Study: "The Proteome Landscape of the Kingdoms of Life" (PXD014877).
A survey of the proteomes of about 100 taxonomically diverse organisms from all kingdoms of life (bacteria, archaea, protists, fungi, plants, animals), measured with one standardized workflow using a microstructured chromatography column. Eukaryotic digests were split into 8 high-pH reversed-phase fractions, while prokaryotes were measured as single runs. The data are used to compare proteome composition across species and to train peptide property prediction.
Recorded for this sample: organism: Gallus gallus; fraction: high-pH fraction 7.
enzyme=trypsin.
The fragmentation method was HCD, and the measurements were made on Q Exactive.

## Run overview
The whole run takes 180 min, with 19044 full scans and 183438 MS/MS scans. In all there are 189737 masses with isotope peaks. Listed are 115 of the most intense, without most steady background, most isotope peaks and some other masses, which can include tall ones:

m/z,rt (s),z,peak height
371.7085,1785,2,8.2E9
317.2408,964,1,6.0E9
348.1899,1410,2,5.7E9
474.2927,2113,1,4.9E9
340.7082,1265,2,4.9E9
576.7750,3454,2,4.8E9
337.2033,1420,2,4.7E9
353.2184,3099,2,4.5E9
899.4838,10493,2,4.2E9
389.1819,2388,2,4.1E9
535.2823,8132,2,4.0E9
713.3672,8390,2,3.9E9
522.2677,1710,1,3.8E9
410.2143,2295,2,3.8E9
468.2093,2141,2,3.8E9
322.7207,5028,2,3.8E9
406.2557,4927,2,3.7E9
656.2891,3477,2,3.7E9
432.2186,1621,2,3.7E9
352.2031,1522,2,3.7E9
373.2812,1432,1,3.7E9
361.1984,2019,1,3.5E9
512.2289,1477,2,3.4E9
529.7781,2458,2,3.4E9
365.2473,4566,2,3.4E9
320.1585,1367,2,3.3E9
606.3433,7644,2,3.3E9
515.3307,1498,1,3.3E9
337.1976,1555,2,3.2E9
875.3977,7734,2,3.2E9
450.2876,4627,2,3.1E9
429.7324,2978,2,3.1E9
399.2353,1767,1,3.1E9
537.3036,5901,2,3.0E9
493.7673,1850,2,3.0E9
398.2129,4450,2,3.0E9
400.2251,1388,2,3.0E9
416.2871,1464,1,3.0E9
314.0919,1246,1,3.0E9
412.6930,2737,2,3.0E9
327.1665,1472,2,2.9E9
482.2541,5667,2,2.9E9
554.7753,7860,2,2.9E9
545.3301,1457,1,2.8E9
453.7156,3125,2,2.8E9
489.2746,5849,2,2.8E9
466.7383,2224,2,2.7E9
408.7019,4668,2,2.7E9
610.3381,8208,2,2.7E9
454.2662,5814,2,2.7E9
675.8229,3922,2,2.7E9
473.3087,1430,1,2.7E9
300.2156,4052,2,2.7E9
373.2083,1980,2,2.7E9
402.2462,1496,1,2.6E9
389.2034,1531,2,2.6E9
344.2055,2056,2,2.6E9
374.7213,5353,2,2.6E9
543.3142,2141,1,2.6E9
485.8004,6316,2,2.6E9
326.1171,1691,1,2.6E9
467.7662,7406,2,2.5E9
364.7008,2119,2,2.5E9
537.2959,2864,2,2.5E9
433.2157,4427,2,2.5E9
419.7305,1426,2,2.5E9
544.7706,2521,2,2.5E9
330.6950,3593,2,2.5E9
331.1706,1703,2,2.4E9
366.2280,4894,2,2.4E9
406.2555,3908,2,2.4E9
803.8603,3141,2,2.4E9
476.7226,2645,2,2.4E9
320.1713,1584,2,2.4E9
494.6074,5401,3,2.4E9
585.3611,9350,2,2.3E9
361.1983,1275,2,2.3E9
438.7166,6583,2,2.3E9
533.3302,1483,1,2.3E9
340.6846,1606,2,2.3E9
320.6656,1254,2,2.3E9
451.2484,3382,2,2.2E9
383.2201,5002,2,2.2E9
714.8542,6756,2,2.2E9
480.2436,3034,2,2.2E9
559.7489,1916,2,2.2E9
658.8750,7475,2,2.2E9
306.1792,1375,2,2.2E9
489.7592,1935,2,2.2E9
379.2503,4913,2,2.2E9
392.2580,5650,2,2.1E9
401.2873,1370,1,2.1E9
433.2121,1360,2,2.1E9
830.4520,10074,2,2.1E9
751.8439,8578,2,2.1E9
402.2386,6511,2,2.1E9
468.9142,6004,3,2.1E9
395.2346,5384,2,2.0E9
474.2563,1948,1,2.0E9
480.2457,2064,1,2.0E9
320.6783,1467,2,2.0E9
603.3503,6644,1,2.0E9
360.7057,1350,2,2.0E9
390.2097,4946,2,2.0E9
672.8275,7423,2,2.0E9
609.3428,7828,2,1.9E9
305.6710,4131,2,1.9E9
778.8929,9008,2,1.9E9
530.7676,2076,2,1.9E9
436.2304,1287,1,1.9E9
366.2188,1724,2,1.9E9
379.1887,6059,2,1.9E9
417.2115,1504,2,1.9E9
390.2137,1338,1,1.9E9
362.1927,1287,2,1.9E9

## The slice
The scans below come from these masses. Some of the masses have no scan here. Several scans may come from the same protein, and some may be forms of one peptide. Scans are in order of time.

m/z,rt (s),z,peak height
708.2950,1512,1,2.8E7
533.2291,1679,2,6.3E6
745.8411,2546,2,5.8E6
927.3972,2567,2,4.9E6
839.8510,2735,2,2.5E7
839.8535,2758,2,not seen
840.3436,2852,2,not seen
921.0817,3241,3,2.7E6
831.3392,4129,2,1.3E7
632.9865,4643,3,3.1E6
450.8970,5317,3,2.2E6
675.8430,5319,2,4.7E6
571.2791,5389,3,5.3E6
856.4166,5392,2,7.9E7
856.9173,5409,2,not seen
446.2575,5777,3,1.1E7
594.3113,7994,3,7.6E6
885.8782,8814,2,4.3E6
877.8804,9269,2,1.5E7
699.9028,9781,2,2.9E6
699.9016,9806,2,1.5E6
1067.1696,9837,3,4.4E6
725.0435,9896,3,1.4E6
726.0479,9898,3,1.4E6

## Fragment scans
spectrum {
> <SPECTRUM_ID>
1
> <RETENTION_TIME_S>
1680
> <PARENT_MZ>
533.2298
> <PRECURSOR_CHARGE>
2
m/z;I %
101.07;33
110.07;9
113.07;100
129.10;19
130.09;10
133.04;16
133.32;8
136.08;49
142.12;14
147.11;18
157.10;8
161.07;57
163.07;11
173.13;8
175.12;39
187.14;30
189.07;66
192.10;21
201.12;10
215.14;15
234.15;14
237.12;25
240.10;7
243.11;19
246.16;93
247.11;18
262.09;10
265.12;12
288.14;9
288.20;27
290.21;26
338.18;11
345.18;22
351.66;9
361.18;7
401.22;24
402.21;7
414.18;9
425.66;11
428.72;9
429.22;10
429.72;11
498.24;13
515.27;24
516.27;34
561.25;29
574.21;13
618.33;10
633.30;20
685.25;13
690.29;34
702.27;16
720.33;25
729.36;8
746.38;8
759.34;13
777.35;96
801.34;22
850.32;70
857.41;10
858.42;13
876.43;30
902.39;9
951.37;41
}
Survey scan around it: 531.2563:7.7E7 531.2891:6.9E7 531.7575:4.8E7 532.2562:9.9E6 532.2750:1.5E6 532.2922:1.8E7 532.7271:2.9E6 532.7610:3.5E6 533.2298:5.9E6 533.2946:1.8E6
Candidates, best first: {"ITC[Carbamidomethyl]EC[Carbamidomethyl]PER isolated at M+1": 0.99}
Peaks accounted for:
- 175.12: y1
- 401.22: y3
- 561.25: y4
- 690.29: y5
- 850.32: y6
- 425.66: y6++
- 951.37: y7
- 215.14: b2
- 187.14: a2
- 133.04: imm(C(cam))

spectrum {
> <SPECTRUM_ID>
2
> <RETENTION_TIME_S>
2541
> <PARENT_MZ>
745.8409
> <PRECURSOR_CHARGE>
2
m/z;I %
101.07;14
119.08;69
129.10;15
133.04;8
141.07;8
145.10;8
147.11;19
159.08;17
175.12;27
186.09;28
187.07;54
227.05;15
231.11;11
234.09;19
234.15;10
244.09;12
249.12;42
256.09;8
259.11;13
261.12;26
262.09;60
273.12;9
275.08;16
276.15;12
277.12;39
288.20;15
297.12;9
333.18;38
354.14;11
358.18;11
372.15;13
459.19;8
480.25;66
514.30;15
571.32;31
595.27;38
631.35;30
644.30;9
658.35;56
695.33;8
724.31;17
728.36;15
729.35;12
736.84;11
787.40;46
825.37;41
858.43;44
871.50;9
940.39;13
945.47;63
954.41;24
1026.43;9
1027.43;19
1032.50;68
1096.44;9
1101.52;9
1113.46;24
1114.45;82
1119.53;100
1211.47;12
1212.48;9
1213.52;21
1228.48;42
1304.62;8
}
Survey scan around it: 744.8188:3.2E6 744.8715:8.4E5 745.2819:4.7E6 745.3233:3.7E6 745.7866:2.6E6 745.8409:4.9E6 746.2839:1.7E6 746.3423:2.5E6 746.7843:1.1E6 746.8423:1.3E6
Candidates, best first: {"GEGQSSSAESGPELR": 0.99}
Peaks accounted for:
- 175.12: y1
- 288.20: y2
- 514.30: y4
- 571.32: y5
- 658.35: y6
- 787.40: y7
- 858.43: y8
- 945.47: y9
- 1032.50: y10
- 1119.53: y11
- 1304.62: y13
- 187.07: b2
- 244.09: b3
- 372.15: b4
- 459.19: b5
- 1101.52: y11-H2O
- 644.30: y13-NH3++
- 354.14: b4-H2O
- 159.08: a2
- 736.84: p-H2O++
- 273.12: int(GQS)
- 101.07: imm(Q)

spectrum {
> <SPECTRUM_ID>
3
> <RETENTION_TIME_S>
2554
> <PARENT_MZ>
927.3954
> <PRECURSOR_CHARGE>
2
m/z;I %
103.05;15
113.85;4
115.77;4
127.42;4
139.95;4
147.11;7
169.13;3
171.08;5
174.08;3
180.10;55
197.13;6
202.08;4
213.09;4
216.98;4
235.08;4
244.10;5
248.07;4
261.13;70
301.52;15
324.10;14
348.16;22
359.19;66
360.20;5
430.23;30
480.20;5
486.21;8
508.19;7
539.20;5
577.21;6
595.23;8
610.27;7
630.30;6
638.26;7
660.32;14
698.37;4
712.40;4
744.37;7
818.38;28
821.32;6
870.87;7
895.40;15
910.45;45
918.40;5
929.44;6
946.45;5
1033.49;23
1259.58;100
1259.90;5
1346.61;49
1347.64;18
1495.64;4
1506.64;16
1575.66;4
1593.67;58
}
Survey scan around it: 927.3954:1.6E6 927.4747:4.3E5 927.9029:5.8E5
Candidates, best first: {"IM[Oxidation]SC[Carbamidomethyl]SPESQGTTEAPDK": 0.99}
Peaks accounted for:
- 147.11: y1
- 359.19: y3
- 430.23: y4
- 660.32: y6
- 818.38: y8
- 946.45: y9
- 1033.49: y10
- 1259.58: y12
- 630.30: y12++
- 1346.61: y13
- 1506.64: y14
- 1593.67: y15
- 870.87: y16++
- 261.13: b2
- 348.16: b3
- 508.19: b4
- 595.23: b5
- 821.32: b7
- 929.44: y9-NH3
- 197.13: b2-CH4SO
- 577.21: b5-H2O
- 1575.66: b15-NH3
- 895.40: p-CH4SO++
- 918.40: p-H2O++
- 213.09: int(PD)
- 235.08: int(M[Oxidation]S)
- 248.07: int(SC[Carbamidomethyl])

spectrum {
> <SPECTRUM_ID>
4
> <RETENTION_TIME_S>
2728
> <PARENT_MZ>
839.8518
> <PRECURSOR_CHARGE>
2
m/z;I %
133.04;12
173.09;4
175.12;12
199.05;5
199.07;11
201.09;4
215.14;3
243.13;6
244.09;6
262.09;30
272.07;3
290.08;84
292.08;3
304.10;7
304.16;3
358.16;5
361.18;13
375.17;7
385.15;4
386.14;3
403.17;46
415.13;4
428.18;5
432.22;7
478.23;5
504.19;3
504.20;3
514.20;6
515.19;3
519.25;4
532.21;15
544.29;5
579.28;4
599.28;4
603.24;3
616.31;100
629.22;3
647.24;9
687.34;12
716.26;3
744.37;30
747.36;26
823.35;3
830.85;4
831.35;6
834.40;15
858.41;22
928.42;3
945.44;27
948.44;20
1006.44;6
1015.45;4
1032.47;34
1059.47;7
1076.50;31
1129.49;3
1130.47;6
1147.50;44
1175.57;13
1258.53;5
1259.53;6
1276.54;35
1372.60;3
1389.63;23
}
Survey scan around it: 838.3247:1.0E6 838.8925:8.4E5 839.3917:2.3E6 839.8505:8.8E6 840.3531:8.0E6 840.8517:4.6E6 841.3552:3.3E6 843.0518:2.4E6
Candidates, best first: {"C[Carbamidomethyl]ELEDSSNGAPSAGER": 0.99}
Peaks accounted for:
- 175.12: y1
- 304.16: y2
- 361.18: y3
- 432.22: y4
- 519.25: y5
- 616.31: y6
- 687.34: y7
- 744.37: y8
- 858.41: y9
- 945.44: y10
- 1032.47: y11
- 1147.50: y12
- 1276.54: y13
- 1389.63: y14
- 290.08: b2
- 403.17: b3
- 532.21: b4
- 647.24: b5
- 599.28: y6-NH3
- 928.42: y10-NH3
- 1015.45: y11-NH3
- 1129.49: y12-H2O
- 1130.47: y12-NH3
- 1258.53: y13-H2O
- 1372.60: y14-NH3
- 272.07: b2-H2O
- 385.15: b3-H2O
- 514.20: b4-H2O
- 629.22: b5-H2O
- 716.26: b6-H2O
- 133.04: a1
- 262.09: a2
- 375.17: a3
- 830.85: p-H2O++
- 831.35: p-NH3++
- 215.14: int(EL-CO)
- 243.13: int(EL)
- 358.16: int(LED)
- 1259.53: y13-H2O 13C

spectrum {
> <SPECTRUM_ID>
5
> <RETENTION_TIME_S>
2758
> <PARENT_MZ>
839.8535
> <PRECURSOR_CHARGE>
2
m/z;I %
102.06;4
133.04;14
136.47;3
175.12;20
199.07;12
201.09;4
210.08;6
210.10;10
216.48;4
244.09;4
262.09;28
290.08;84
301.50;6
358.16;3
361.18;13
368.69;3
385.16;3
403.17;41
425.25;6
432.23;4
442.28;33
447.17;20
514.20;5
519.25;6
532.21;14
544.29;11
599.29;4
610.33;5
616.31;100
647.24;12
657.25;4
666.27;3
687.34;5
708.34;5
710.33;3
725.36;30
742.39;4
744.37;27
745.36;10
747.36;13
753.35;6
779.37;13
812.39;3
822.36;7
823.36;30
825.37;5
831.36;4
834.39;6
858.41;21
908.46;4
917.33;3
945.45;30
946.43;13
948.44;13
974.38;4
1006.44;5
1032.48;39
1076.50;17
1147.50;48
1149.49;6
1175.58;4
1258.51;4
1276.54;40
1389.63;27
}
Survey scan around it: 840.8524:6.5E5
Same precursor as scan 4. Shared peaks include that scan's y7, y8, y9, y10, y11, y12, y13 and y14.
Candidates, best first: {"C[Carbamidomethyl]ELEDSSNGAPSAGER": 0.99}
Peaks accounted for:
- 175.12: y1
- 361.18: y3
- 432.23: y4
- 519.25: y5
- 616.31: y6
- 687.34: y7
- 744.37: y8
- 858.41: y9
- 945.45: y10
- 1032.48: y11
- 1147.50: y12
- 1276.54: y13
- 1389.63: y14
- 290.08: b2
- 403.17: b3
- 532.21: b4
- 647.24: b5
- 599.29: y6-NH3
- 385.16: b3-H2O
- 514.20: b4-H2O
- 917.33: b8-H2O
- 133.04: a1
- 262.09: a2
- 358.16: int(LED)
- 102.06: imm(E)

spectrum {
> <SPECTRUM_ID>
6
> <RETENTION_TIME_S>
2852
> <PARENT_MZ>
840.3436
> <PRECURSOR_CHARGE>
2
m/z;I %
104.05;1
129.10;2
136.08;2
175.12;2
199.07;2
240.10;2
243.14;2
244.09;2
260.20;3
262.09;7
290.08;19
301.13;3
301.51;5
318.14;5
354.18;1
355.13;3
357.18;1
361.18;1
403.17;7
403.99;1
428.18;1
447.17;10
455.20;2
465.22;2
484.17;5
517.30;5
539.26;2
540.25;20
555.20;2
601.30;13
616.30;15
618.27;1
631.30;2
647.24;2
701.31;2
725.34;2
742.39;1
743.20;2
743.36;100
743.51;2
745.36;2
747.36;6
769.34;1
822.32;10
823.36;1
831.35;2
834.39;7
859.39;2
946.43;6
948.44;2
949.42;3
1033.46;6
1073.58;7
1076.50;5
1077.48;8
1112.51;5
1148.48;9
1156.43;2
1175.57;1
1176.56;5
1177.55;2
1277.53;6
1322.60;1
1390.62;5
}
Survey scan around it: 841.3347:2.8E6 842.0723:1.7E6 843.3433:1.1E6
Relative to scan 5, the neutral mass is about 0.98 Da heavier. Recurring here: scan 5's b2, b3, b5, y1, y3 and y6. Moved by the same mass: scan 5's y9 to 859.39, y10 to 946.43, y11 to 1033.46, y12 to 1148.48, y13 to 1277.53.
Candidates, best first: {"C[Carbamidomethyl]ELEDSSN[Deamidated]GAPSAGER": 0.70}
Peaks accounted for:
- 175.12: y1
- 361.18: y3
- 616.30: y6
- 859.39: y9
- 946.43: y10
- 1033.46: y11
- 1148.48: y12
- 1277.53: y13
- 1390.62: y14
- 290.08: b2
- 403.17: b3
- 647.24: b5
- 262.09: a2
- 831.35: p-H2O++
- 244.09: int(N[Deamidated]GA)

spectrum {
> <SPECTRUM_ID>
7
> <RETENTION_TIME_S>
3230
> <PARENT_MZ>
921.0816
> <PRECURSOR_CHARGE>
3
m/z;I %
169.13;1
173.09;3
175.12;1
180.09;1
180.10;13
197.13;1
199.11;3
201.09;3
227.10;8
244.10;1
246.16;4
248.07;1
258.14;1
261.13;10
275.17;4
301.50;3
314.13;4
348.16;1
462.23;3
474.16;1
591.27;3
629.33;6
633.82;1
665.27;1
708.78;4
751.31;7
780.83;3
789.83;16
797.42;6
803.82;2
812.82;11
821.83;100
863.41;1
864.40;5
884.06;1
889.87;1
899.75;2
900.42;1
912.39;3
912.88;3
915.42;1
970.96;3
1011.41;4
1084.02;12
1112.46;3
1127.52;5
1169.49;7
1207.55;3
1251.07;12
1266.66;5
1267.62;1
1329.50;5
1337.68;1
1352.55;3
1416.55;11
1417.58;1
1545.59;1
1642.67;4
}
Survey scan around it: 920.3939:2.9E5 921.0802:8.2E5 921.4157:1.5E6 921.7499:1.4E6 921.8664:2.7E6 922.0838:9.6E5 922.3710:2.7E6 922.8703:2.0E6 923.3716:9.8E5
Compared with scan 3, this peptide measures about 907.45 Da heavier. Shared peaks include that scan's b2 and b3. Moved by the same mass, divided by the ion's charge: that scan's y4 to 1337.68 (y13 here), y12++ to 1084.02 (y21++ here).
Candidates, best first: {"IM[Oxidation]SC[Carbamidomethyl]SPESQGTTEAPDKEPAPAADQK": 0.90}
Peaks accounted for:
- 275.17: y2
- 629.33: y6
- 797.42: y8
- 633.82: y12++
- 1337.68: y13
- 863.41: y17++
- 970.96: y19++
- 1084.02: y21++
- 1127.52: y22++
- 1207.55: y23++
- 1251.07: y24++
- 261.13: b2
- 348.16: b3
- 258.14: y2-NH3
- 197.13: b2-CH4SO
- 899.75: p-CH4SO+++
- 915.42: p-NH3+++
- 314.13: int(SPE)
- 474.16: int(C[Carbamidomethyl]SPE)
Another precursor seems to contribute: AEPESC[Carbamidomethyl]GTM[Oxidation]LC[Carbamidomethyl]ESEAR, 2+, precursor 921.87. Ions: y1 175.12, b2 201.09, y2 246.16, y4 462.23, y5 591.27, y6 751.31, y10 1169.49, y12 1416.55

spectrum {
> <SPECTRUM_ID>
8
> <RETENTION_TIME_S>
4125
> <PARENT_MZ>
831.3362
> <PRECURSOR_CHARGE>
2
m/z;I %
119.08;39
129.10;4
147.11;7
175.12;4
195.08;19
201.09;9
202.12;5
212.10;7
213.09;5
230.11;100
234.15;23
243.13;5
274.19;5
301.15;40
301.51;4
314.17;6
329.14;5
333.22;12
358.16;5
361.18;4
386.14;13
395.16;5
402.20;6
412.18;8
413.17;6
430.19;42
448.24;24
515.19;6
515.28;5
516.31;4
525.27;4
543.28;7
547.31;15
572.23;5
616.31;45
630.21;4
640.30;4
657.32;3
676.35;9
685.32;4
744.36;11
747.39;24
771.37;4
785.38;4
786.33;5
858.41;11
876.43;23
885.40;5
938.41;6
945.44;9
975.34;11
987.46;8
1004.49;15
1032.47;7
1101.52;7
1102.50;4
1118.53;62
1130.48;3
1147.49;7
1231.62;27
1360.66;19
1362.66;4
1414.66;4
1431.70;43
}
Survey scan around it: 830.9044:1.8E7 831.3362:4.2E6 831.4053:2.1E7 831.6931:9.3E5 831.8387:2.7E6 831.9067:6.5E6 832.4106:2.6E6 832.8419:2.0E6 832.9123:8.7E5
Against scan 4, the neutral mass is about 17.03 Da lighter. The peaks in common include that scan's y1, y3, y6, y8, y9, y10, y11 and y12. Moved by the same mass: that scan's b3 to 386.14, b5 to 630.21.
Candidates, best first: {"C[Pyro-carbamidomethyl]ELEDSSNGAPSAGER": 0.70}
Peaks accounted for:
- 175.12: y1
- 361.18: y3
- 616.31: y6
- 744.36: y8
- 858.41: y9
- 945.44: y10
- 1032.47: y11
- 1147.49: y12
- 386.14: b3
- 630.21: b5
- 975.34: b9

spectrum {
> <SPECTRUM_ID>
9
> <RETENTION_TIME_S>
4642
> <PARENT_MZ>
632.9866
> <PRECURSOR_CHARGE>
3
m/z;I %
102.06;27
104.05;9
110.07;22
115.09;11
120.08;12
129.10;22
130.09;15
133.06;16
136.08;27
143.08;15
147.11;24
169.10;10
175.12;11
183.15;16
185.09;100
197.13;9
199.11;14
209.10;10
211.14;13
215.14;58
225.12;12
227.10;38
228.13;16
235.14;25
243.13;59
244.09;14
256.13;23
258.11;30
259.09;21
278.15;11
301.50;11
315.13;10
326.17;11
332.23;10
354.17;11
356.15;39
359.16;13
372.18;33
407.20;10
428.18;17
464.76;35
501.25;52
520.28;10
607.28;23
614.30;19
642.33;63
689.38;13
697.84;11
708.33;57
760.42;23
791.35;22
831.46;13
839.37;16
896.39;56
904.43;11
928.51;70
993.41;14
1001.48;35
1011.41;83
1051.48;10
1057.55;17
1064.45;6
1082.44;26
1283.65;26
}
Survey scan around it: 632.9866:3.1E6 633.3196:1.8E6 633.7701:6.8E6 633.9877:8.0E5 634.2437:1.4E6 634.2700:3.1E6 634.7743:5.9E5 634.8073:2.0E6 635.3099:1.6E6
Candidates, best first: {"IEELEPEEPAAEEVK[Carbamidomethyl]K": 0.90}
Peaks accounted for:
- 147.11: y1
- 332.23: y2
- 689.38: y5
- 760.42: y6
- 831.46: y7
- 928.51: y8
- 464.76: y8++
- 1057.55: y9
- 1283.65: y11
- 642.33: y11++
- 243.13: b2
- 372.18: b3
- 614.30: b5
- 129.10: y1-H2O
- 130.09: y1-NH3
- 520.28: y9-H2O++
- 697.84: y12-H2O++
- 225.12: b2-H2O
- 354.17: b3-H2O
- 215.14: a2
- 356.15: int(EPE)
- 102.06: imm(E)

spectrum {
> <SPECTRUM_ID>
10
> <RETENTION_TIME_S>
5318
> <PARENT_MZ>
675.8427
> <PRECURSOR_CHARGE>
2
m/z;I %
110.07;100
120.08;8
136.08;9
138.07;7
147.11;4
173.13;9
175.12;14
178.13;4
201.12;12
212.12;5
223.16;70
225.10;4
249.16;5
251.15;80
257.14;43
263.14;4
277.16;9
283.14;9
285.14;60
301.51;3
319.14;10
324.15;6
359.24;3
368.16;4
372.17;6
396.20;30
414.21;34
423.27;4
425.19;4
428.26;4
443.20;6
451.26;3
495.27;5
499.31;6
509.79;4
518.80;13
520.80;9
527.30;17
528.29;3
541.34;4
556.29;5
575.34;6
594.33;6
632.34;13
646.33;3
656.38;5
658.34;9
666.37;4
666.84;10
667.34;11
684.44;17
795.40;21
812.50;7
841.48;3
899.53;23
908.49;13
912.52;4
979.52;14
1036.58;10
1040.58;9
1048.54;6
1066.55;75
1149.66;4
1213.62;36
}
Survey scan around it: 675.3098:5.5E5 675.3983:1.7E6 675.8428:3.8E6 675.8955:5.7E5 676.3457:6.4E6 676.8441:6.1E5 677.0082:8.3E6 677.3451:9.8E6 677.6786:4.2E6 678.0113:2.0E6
Candidates, best first: {"HFSALYGSEALR": 0.99}
Peaks accounted for:
- 175.12: y1
- 359.24: y3
- 632.34: y6
- 795.40: y7
- 908.49: y8
- 979.52: y9
- 1066.55: y10
- 1213.62: y11
- 285.14: b2
- 372.17: b3
- 443.20: b4
- 556.29: b5
- 1048.54: y10-H2O
- 425.19: b4-H2O
- 257.14: a2
- 528.29: a5
- 666.84: p-H2O++
- 249.16: int(LY-CO)
- 277.16: int(LY)
- 110.07: imm(H)
- 120.08: imm(F)
- 136.08: imm(Y)
- 667.34: p-H2O++ 13C
Another precursor seems to contribute: TVLHSQPIVSIR, 2+, precursor 675.40. Ions: b2 201.12, b4 451.26, y6 684.44, y7 812.50, y8 899.53

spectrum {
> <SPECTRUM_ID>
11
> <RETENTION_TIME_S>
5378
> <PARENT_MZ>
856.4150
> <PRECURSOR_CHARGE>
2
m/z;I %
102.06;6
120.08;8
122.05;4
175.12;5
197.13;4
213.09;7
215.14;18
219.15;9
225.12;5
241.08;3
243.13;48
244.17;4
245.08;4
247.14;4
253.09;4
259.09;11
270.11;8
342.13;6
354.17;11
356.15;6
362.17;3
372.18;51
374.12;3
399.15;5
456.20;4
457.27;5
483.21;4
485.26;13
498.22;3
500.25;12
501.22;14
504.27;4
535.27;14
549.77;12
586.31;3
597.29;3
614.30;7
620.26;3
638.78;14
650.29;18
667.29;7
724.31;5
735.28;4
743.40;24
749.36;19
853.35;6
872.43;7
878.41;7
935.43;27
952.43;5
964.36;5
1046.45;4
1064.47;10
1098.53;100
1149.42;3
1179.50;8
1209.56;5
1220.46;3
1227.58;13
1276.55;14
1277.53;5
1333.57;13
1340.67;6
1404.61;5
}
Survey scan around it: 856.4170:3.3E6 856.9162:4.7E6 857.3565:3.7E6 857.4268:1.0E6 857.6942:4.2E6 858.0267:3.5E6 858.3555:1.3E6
Relative to scan 9, this peptide measures about 185.12 Da lighter. Recurring here: that scan's b2, b3 and b5. Shifted by that mass, divided by the ion's charge: scan 9's y5 to 504.27 (y4 here), y8 to 743.40 (y7 here), y9 to 872.43 (y8 here), y11 to 1098.53 (y10 here), y11++ to 549.77 (y10++ here).
Candidates, best first: {"IEELEPEEPAAEEVK": 0.99}
Peaks accounted for:
- 504.27: y4
- 743.40: y7
- 872.43: y8
- 1098.53: y10
- 549.77: y10++
- 1227.58: y11
- 1340.67: y12
- 243.13: b2
- 372.18: b3
- 485.26: b4
- 614.30: b5
- 1209.56: y11-H2O
- 225.12: b2-H2O
- 354.17: b3-H2O
- 215.14: a2
- 457.27: a4
- 586.31: a5
- 241.08: int(EE-H2O)
- 259.09: int(EE)
- 356.15: int(EPE)
- 498.22: int(PAAEE)
- 501.22: int(EELE)
- 597.29: int(PAAEEV)
- 102.06: imm(E)

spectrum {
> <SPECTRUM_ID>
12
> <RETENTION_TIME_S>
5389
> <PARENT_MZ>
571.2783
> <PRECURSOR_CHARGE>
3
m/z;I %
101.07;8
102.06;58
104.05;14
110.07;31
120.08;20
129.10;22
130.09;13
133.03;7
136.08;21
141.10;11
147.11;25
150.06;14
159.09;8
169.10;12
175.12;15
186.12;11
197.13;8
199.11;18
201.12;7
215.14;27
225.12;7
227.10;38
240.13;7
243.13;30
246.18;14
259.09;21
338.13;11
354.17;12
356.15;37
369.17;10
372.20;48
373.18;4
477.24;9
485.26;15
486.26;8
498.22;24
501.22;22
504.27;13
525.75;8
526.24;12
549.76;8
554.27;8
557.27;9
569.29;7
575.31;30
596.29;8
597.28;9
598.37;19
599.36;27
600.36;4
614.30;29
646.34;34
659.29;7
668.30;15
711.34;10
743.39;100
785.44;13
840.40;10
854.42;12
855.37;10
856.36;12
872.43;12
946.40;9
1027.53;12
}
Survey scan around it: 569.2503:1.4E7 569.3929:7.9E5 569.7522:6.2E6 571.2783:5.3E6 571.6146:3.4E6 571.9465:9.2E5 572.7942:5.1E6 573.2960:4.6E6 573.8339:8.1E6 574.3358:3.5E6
Same neutral mass as scan 11, in a different charge state and at about the same time. The peaks in common include scan 11's b2, b4, b5, y4, y7, y8 and y10++.
Candidates, best first: {"IEELEPEEPAAEEVK": 0.99}
Peaks accounted for:
- 147.11: y1
- 246.18: y2
- 504.27: y4
- 575.31: y5
- 646.34: y6
- 743.39: y7
- 372.20: y7++
- 872.43: y8
- 549.76: y10++
- 243.13: b2
- 485.26: b4
- 614.30: b5
- 711.34: b6
- 840.40: b7
- 129.10: y1-H2O
- 130.09: y1-NH3
- 486.26: y4-H2O
- 854.42: y8-H2O
- 225.12: b2-H2O
- 354.17: b3-H2O
- 596.29: b5-H2O
- 215.14: a2
- 141.10: int(PA-CO)
- 169.10: int(PA)
- 199.11: int(EP-CO)
- 227.10: int(EP)
- 240.13: int(PAA)
- 259.09: int(EE)
- 338.13: int(EPE-H2O)
- 356.15: int(EPE)
- 369.17: int(EPAA)
- 498.22: int(PAAEE)
- 501.22: int(EELE)
- 597.28: int(PAAEEV)
- 102.06: imm(E)

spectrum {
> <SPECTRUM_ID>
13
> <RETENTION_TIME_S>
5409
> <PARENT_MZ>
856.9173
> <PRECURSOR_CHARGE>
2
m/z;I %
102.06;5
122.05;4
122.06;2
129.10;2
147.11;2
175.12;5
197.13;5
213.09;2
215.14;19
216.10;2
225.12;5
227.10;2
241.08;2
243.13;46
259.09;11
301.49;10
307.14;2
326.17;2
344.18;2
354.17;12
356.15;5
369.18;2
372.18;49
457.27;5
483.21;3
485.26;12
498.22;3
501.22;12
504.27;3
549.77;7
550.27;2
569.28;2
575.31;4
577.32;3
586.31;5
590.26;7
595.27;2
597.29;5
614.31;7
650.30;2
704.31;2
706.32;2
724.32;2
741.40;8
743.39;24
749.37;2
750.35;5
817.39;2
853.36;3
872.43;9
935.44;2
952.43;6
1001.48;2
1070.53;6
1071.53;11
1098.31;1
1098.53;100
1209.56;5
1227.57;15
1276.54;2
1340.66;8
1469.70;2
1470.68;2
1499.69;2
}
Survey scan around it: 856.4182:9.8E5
Candidates, best first: {"IEELEPEEPAAEEVK isolated at M+1": 0.99}
Peaks accounted for:
- 147.11: y1
- 504.27: y4
- 575.31: y5
- 743.39: y7
- 872.43: y8
- 1001.48: y9
- 1098.53: y10
- 549.77: y10++
- 1227.57: y11
- 1340.66: y12
- 1469.70: y13
- 243.13: b2
- 372.18: b3
- 485.26: b4
- 614.31: b5
- 129.10: y1-H2O
- 1209.56: y11-H2O
- 225.12: b2-H2O
- 354.17: b3-H2O
- 215.14: a2
- 344.18: a3
- 457.27: a4
- 227.10: int(EP)
- 241.08: int(EE-H2O)
- 259.09: int(EE)
- 356.15: int(EPE)
- 369.18: int(EPAA)
- 498.22: int(PAAEE)
- 501.22: int(EELE)
- 595.27: int(PEEPAA)
- 597.29: int(PAAEEV)
- 102.06: imm(E)

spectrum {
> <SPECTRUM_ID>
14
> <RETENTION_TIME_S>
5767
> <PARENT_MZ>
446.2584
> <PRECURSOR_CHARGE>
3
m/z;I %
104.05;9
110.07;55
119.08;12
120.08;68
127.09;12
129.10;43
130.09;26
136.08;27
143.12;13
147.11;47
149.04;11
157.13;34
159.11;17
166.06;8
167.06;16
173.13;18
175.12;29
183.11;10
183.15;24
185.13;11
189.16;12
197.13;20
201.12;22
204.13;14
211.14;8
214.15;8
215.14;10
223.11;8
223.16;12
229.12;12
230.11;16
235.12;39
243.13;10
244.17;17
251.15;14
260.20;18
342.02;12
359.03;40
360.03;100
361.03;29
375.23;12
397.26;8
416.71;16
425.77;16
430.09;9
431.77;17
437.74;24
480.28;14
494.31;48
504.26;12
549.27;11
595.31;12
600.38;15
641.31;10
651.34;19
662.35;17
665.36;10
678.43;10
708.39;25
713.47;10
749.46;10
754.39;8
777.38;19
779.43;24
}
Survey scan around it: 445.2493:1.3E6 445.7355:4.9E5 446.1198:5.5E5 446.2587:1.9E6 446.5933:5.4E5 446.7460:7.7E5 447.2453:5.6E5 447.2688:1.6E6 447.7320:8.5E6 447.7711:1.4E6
Candidates, best first: {"TQASVTAAIPHLK": 0.99}
Peaks accounted for:
- 147.11: y1
- 260.20: y2
- 397.26: y3
- 494.31: y4
- 678.43: y6
- 749.46: y7
- 230.11: b2
- 129.10: y1-H2O
- 130.09: y1-NH3
- 110.07: imm(H)

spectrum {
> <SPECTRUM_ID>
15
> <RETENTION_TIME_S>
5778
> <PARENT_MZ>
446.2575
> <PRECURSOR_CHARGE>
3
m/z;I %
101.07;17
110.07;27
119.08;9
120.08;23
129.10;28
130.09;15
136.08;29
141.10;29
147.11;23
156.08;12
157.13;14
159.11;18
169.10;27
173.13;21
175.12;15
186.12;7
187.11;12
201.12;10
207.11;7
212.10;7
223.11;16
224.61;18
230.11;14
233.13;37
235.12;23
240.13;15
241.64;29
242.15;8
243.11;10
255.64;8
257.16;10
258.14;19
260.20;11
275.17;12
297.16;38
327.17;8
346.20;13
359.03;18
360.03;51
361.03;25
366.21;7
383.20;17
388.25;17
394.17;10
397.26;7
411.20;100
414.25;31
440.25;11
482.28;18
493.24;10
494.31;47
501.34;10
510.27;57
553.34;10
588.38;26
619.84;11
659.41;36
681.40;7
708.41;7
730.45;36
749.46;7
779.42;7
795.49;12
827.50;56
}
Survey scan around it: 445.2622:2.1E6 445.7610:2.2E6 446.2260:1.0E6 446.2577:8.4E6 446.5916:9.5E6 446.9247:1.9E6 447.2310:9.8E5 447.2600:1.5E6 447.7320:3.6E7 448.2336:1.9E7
The same precursor as scan 14 and at about the same time. Recurring here: scan 14's b2, y1, y2, y3, y4 and y7.
Candidates, best first: {"TQASVTAAIPHLK": 0.90}
Peaks accounted for:
- 147.11: y1
- 260.20: y2
- 397.26: y3
- 494.31: y4
- 749.46: y7
- 230.11: b2
- 129.10: y1-H2O
- 130.09: y1-NH3
- 212.10: b2-H2O
- 440.25: p-H2O+++
- 101.07: imm(Q)
- 110.07: imm(H)
Another precursor seems to contribute: PAQNVPAASLLQK, 3+, precursor 446.26. Ions: b2 169.10, y2 275.17, b3 297.16, y3 388.25, b4 411.20, y4 501.34, b5 510.27, y5 588.38, y6 659.41, y7 730.45, y8 827.50

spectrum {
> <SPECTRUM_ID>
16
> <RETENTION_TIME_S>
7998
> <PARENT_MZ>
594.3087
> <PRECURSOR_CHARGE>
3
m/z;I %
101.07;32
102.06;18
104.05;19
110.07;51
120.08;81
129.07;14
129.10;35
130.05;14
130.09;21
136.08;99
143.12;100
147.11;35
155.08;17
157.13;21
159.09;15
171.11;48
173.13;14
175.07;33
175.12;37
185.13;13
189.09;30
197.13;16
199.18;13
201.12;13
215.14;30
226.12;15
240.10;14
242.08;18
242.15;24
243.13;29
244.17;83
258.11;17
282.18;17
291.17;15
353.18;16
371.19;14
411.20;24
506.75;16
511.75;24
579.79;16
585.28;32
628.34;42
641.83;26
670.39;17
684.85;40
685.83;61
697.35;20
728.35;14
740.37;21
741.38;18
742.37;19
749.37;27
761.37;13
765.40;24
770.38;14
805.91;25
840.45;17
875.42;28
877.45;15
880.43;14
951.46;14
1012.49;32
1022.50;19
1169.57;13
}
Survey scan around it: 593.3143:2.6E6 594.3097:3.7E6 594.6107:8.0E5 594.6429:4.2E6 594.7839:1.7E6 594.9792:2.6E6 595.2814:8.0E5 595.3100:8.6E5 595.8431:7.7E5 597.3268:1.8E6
Candidates, best first: {"GLLESGLVHFSEDHIK": 0.90}
Peaks accounted for:
- 147.11: y1
- 875.42: y7
- 1012.49: y8
- 506.75: y8++
- 684.85: y12++
- 749.37: y13++
- 805.91: y14++
- 171.11: b2
- 761.37: b14++
- 129.10: y1-H2O
- 130.09: y1-NH3
- 740.37: y13-H2O++
- 143.12: a2
- 102.06: imm(E)
- 110.07: imm(H)
- 120.08: imm(F)

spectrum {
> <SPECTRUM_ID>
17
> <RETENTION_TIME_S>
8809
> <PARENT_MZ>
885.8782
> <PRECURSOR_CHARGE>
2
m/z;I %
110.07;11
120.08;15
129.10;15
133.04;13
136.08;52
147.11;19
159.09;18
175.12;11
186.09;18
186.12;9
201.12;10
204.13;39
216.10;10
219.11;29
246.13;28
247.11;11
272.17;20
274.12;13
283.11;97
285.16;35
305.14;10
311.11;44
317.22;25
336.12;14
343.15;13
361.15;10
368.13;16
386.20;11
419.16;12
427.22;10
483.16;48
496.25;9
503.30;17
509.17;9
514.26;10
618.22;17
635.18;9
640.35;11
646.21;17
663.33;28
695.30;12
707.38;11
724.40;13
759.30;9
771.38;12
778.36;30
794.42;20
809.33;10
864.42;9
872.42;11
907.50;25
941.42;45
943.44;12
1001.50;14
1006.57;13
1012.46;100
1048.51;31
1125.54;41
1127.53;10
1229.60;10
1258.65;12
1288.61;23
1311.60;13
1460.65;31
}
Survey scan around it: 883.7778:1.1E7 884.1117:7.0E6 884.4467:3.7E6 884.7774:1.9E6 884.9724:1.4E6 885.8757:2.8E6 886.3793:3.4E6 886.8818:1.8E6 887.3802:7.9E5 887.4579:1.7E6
Candidates, best first: {"M[Oxidation]YGDYIAYDC[Carbamidomethyl]WLGK": 0.99}
Peaks accounted for:
- 147.11: y1
- 204.13: y2
- 317.22: y3
- 503.30: y4
- 663.33: y5
- 778.36: y6
- 941.42: y7
- 1012.46: y8
- 1125.54: y9
- 1288.61: y10
- 1460.65: y12
- 311.11: b2
- 368.13: b3
- 483.16: b4
- 759.30: b6
- 129.10: y1-H2O
- 186.12: y2-H2O
- 247.11: b2-CH4SO
- 419.16: b4-CH4SO
- 695.30: b6-CH4SO
- 283.11: a2
- 336.12: int(YGD)
- 133.04: imm(C(cam))
- 136.08: imm(Y)
- 159.09: imm(W)

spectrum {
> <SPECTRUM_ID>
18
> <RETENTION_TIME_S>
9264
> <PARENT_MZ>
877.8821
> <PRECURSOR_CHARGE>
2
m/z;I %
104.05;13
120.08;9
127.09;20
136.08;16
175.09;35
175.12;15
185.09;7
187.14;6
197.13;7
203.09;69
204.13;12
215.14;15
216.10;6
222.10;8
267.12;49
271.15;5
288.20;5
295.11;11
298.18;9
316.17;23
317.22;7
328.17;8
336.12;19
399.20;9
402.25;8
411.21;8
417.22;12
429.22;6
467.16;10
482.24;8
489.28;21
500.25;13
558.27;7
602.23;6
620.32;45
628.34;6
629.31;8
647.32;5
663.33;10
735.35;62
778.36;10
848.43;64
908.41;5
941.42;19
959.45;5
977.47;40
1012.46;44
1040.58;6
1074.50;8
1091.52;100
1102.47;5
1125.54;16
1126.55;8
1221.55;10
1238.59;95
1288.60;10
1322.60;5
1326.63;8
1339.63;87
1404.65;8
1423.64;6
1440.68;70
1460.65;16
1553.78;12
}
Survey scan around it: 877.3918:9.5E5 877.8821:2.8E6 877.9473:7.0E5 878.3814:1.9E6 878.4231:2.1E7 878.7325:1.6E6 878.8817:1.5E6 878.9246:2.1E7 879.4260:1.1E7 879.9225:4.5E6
Compared with scan 17, this peptide measures about 15.99 Da lighter. Recurring here: that scan's y3, y5, y6, y7, y8, y9, y10 and y12. Moved by the same mass: scan 17's b2 to 295.11, b4 to 467.16.
Candidates, best first: {"MYGDYIAYDC[Carbamidomethyl]WLGK": 0.99}
Peaks accounted for:
- 204.13: y2
- 317.22: y3
- 663.33: y5
- 778.36: y6
- 941.42: y7
- 1012.46: y8
- 1125.54: y9
- 1288.60: y10
- 1460.65: y12
- 295.11: b2
- 467.16: b4
- 267.12: a2
- 104.05: imm(M)
- 136.08: imm(Y)

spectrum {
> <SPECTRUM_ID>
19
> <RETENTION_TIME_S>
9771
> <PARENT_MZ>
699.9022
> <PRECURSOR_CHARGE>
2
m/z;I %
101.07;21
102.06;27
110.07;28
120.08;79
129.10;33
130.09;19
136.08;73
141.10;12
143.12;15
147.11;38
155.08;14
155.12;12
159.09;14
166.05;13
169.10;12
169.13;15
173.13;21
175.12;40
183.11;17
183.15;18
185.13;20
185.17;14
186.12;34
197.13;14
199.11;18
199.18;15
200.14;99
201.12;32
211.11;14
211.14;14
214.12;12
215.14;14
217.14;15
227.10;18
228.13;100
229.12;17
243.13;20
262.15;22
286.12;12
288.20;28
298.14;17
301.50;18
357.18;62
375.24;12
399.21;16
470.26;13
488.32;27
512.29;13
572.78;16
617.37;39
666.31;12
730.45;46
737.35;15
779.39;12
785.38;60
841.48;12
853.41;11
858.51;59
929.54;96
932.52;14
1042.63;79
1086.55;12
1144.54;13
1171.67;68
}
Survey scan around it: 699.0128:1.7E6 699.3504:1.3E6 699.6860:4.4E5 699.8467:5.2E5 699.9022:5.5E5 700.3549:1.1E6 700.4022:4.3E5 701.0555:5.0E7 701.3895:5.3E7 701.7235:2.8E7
Candidates, best first: {"NLELAQLELISR": 0.99}
Peaks accounted for:
- 175.12: y1
- 262.15: y2
- 375.24: y3
- 488.32: y4
- 617.37: y5
- 730.45: y6
- 858.51: y7
- 929.54: y8
- 1042.63: y9
- 1171.67: y10
- 228.13: b2
- 357.18: b3
- 470.26: b4
- 841.48: y7-NH3
- 211.11: b2-NH3
- 200.14: a2
- 173.13: int(IS-CO)
- 183.11: int(IS-H2O)
- 185.13: int(LA)
- 201.12: int(IS)
- 215.14: int(LE-CO)
- 243.13: int(LE)
- 101.07: imm(Q)
- 102.06: imm(E)

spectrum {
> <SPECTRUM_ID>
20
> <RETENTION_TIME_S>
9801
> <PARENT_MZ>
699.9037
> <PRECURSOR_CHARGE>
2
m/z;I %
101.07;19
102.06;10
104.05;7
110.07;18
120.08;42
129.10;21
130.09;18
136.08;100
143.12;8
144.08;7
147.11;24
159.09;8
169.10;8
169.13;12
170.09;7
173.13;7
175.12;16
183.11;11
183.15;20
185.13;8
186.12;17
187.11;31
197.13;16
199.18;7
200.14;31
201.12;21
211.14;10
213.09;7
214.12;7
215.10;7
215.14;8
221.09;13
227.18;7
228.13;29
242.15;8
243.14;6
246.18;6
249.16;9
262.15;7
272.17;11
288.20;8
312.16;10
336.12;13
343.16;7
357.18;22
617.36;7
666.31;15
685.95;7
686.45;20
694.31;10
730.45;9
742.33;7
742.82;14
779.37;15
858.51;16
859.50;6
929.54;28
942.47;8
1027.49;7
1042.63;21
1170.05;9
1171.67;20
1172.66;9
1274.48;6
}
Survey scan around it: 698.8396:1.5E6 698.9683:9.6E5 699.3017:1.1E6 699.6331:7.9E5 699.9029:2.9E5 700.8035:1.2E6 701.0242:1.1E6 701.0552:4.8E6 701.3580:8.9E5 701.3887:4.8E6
The same precursor as scan 19. Recurring here: that scan's y1, y2, y5, y6, y7, y8, y9 and y10.
Candidates, best first: {"NLELAQLELISR": 0.99}
Peaks accounted for:
- 175.12: y1
- 262.15: y2
- 617.36: y5
- 730.45: y6
- 858.51: y7
- 929.54: y8
- 1042.63: y9
- 1171.67: y10
- 228.13: b2
- 357.18: b3
- 200.14: a2
- 101.07: imm(Q)
- 102.06: imm(E)

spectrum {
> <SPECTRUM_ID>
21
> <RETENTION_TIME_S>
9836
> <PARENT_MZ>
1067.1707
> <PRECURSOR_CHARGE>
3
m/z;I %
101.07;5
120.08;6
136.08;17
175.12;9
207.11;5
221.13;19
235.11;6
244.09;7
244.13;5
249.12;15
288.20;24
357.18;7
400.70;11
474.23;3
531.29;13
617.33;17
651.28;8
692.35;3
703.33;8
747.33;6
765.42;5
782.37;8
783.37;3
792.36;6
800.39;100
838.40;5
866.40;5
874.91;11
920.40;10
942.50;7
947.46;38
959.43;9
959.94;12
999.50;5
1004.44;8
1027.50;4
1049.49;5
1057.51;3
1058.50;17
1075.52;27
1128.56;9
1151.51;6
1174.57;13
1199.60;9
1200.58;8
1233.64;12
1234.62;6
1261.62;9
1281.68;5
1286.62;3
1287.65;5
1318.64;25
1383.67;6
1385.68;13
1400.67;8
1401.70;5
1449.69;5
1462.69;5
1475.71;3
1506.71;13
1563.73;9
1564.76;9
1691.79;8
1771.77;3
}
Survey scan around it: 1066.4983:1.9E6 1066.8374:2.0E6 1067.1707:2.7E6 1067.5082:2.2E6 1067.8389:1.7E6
Candidates, best first: {"TFLGSVSHLGEASNYQGMGSVQFPGDQDLR isolated at M+2": 0.99}
Peaks accounted for:
- 175.12: y1
- 288.20: y2
- 531.29: y4
- 703.33: y6
- 800.39: y7
- 400.70: y7++
- 947.46: y8
- 474.23: y8++
- 1075.52: y9
- 1174.57: y10
- 1261.62: y11
- 1318.64: y12
- 1449.69: y13
- 1506.71: y14
- 249.12: b2
- 692.35: b7
- 942.50: b9
- 1128.56: b11
- 1199.60: b12
- 1286.62: b13
- 1400.67: b14
- 1563.73: b15
- 782.37: b15++
- 1691.79: b16
- 874.91: b17++
- 783.37: y7-NH3
- 1057.51: y9-H2O
- 1058.50: y9-NH3
- 1383.67: b14-NH3
- 866.40: b17-NH3++
- 959.94: b19-H2O++
- 221.13: a2
- 244.09: int(DQ)
- 244.13: int(GSV)
- 357.18: int(QDL)
- 101.07: imm(Q)
- 120.08: imm(F)
- 136.08: imm(Y)

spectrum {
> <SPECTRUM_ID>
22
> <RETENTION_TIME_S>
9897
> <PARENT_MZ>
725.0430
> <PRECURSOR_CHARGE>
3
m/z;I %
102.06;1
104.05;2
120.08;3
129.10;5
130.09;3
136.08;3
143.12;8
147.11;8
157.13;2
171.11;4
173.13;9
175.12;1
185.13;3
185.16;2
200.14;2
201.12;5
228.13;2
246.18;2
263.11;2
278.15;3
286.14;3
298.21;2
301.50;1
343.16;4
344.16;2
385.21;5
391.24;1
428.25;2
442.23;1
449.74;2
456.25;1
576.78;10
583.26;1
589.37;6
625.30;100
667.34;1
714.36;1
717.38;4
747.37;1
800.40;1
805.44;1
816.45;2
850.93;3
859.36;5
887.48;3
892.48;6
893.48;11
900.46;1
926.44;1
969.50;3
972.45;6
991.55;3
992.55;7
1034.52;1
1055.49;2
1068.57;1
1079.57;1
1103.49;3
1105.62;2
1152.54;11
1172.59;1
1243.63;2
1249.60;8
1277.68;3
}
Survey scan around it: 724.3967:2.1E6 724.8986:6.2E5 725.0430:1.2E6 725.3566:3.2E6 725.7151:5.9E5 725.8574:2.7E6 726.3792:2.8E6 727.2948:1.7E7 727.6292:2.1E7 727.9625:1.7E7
Candidates, best first: {"KVEEQVQGAVAM[Oxidation]AVADLAAEK": 0.90}
Peaks accounted for:
- 147.11: y1
- 717.38: y7
- 816.45: y8
- 887.48: y9
- 1034.52: y10
- 449.74: b8++
- 969.50: b9
- 1068.57: b10
- 129.10: y1-H2O
- 130.09: y1-NH3
- 102.06: imm(E)
- 104.05: imm(M)
Another precursor seems to contribute: GIGDLVSTDPFVVK, 2+, precursor 723.90. Ions: b2 171.11, b3 228.13, y2 246.18, b4 343.16, b5 456.25, y5 589.37, y7 805.44, y8 892.48, y9 991.55

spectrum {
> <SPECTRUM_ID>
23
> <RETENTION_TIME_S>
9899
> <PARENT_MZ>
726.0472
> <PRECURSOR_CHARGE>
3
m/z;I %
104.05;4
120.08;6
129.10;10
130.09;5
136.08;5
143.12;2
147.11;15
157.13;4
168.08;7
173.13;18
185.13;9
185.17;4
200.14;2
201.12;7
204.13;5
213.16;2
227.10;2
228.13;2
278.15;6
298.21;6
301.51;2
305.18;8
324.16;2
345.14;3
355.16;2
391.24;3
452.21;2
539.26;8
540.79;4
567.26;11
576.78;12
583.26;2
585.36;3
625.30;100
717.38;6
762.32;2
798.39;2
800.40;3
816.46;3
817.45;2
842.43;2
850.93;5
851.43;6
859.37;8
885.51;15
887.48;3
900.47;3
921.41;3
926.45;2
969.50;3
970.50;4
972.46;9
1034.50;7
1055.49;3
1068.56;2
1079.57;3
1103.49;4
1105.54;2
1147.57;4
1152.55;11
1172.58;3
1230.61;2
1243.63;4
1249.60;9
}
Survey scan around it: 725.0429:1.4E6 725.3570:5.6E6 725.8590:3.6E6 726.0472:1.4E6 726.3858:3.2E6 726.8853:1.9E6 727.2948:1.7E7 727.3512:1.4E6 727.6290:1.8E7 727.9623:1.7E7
Candidates, best first: {"KVEEQVQGAVAM[Oxidation]AVADLAAEK isolated at M+3": 0.75}
Peaks accounted for:
- 147.11: y1
- 717.38: y7
- 816.46: y8
- 887.48: y9
- 1034.50: y10
- 1105.54: y11
- 969.50: b9
- 1068.56: b10
- 129.10: y1-H2O
- 130.09: y1-NH3
- 104.05: imm(M)
- 970.50: b9 13C

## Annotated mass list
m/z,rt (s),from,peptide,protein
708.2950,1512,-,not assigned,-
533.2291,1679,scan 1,ITC[Carbamidomethyl]EC[Carbamidomethyl]PER isolated at M+1,UBE2O
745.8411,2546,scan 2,GEGQSSSAESGPELR,Myb/SANT-like DNA-binding domain-containing protein (R4GFG9)
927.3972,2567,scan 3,IM[Oxidation]SC[Carbamidomethyl]SPESQGTTEAPDK,UBE2O
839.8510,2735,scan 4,C[Carbamidomethyl]ELEDSSNGAPSAGER,UBE2O
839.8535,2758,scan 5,C[Carbamidomethyl]ELEDSSNGAPSAGER,UBE2O
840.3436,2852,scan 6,C[Carbamidomethyl]ELEDSSN[Deamidated]GAPSAGER (uncertain),"UBE2O, if the peptide is right"
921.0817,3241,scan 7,IM[Oxidation]SC[Carbamidomethyl]SPESQGTTEAPDKEPAPAADQK,UBE2O
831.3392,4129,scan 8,C[Pyro-carbamidomethyl]ELEDSSNGAPSAGER (uncertain),"UBE2O, if the peptide is right"
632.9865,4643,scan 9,IEELEPEEPAAEEVK[Carbamidomethyl]K,UBE2O
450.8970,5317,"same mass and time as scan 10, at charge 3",HFSALYGSEALR,Myb/SANT-like DNA-binding domain-containing protein (R4GFG9)
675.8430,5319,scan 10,HFSALYGSEALR,Myb/SANT-like DNA-binding domain-containing protein (R4GFG9)
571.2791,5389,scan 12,IEELEPEEPAAEEVK,UBE2O
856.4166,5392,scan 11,IEELEPEEPAAEEVK,UBE2O
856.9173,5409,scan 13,IEELEPEEPAAEEVK isolated at M+1,UBE2O
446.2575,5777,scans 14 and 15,TQASVTAAIPHLK,CDK12
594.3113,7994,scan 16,GLLESGLVHFSEDHIK,CDK12
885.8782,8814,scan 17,M[Oxidation]YGDYIAYDC[Carbamidomethyl]WLGK,UBE2O
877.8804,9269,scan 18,MYGDYIAYDC[Carbamidomethyl]WLGK,UBE2O
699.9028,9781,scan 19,NLELAQLELISR,CDK12
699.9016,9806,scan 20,NLELAQLELISR,CDK12
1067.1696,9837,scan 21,TFLGSVSHLGEASNYQGMGSVQFPGDQDLR isolated at M+2,CDK12
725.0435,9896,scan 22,KVEEQVQGAVAM[Oxidation]AVADLAAEK,UBE2O
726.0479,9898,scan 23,KVEEQVQGAVAM[Oxidation]AVADLAAEK isolated at M+3 (uncertain),"UBE2O, if the peptide is right"

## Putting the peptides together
- Scans 1, 3, 4, 5, 7, 9, 11, 12, 13, 17, 18 and 22: 8 peptides of (E3-independent) E2 ubiquitin-conjugating enzyme (UBE2O, A0A8V1ACU3). These scans cover residues 188-201, 355-362, 386-411, 421-436 and 752-787 of its 1270 residues. Scans 6, 8 and 23 may belong here too.
- Scans 2 and 10: 2 peptides of Myb/SANT-like DNA-binding domain-containing protein (LOC426355, R4GFG9). These scans cover residues 77-88 and 241-255 of its 589 residues.
- Scans 14, 15, 16, 19, 20 and 21: 4 peptides of Cyclin-dependent kinase 12 (CDK12, E1BUG0). These scans cover residues 611-623, 822-837, 939-950 and 1364-1393 of its 1478 residues.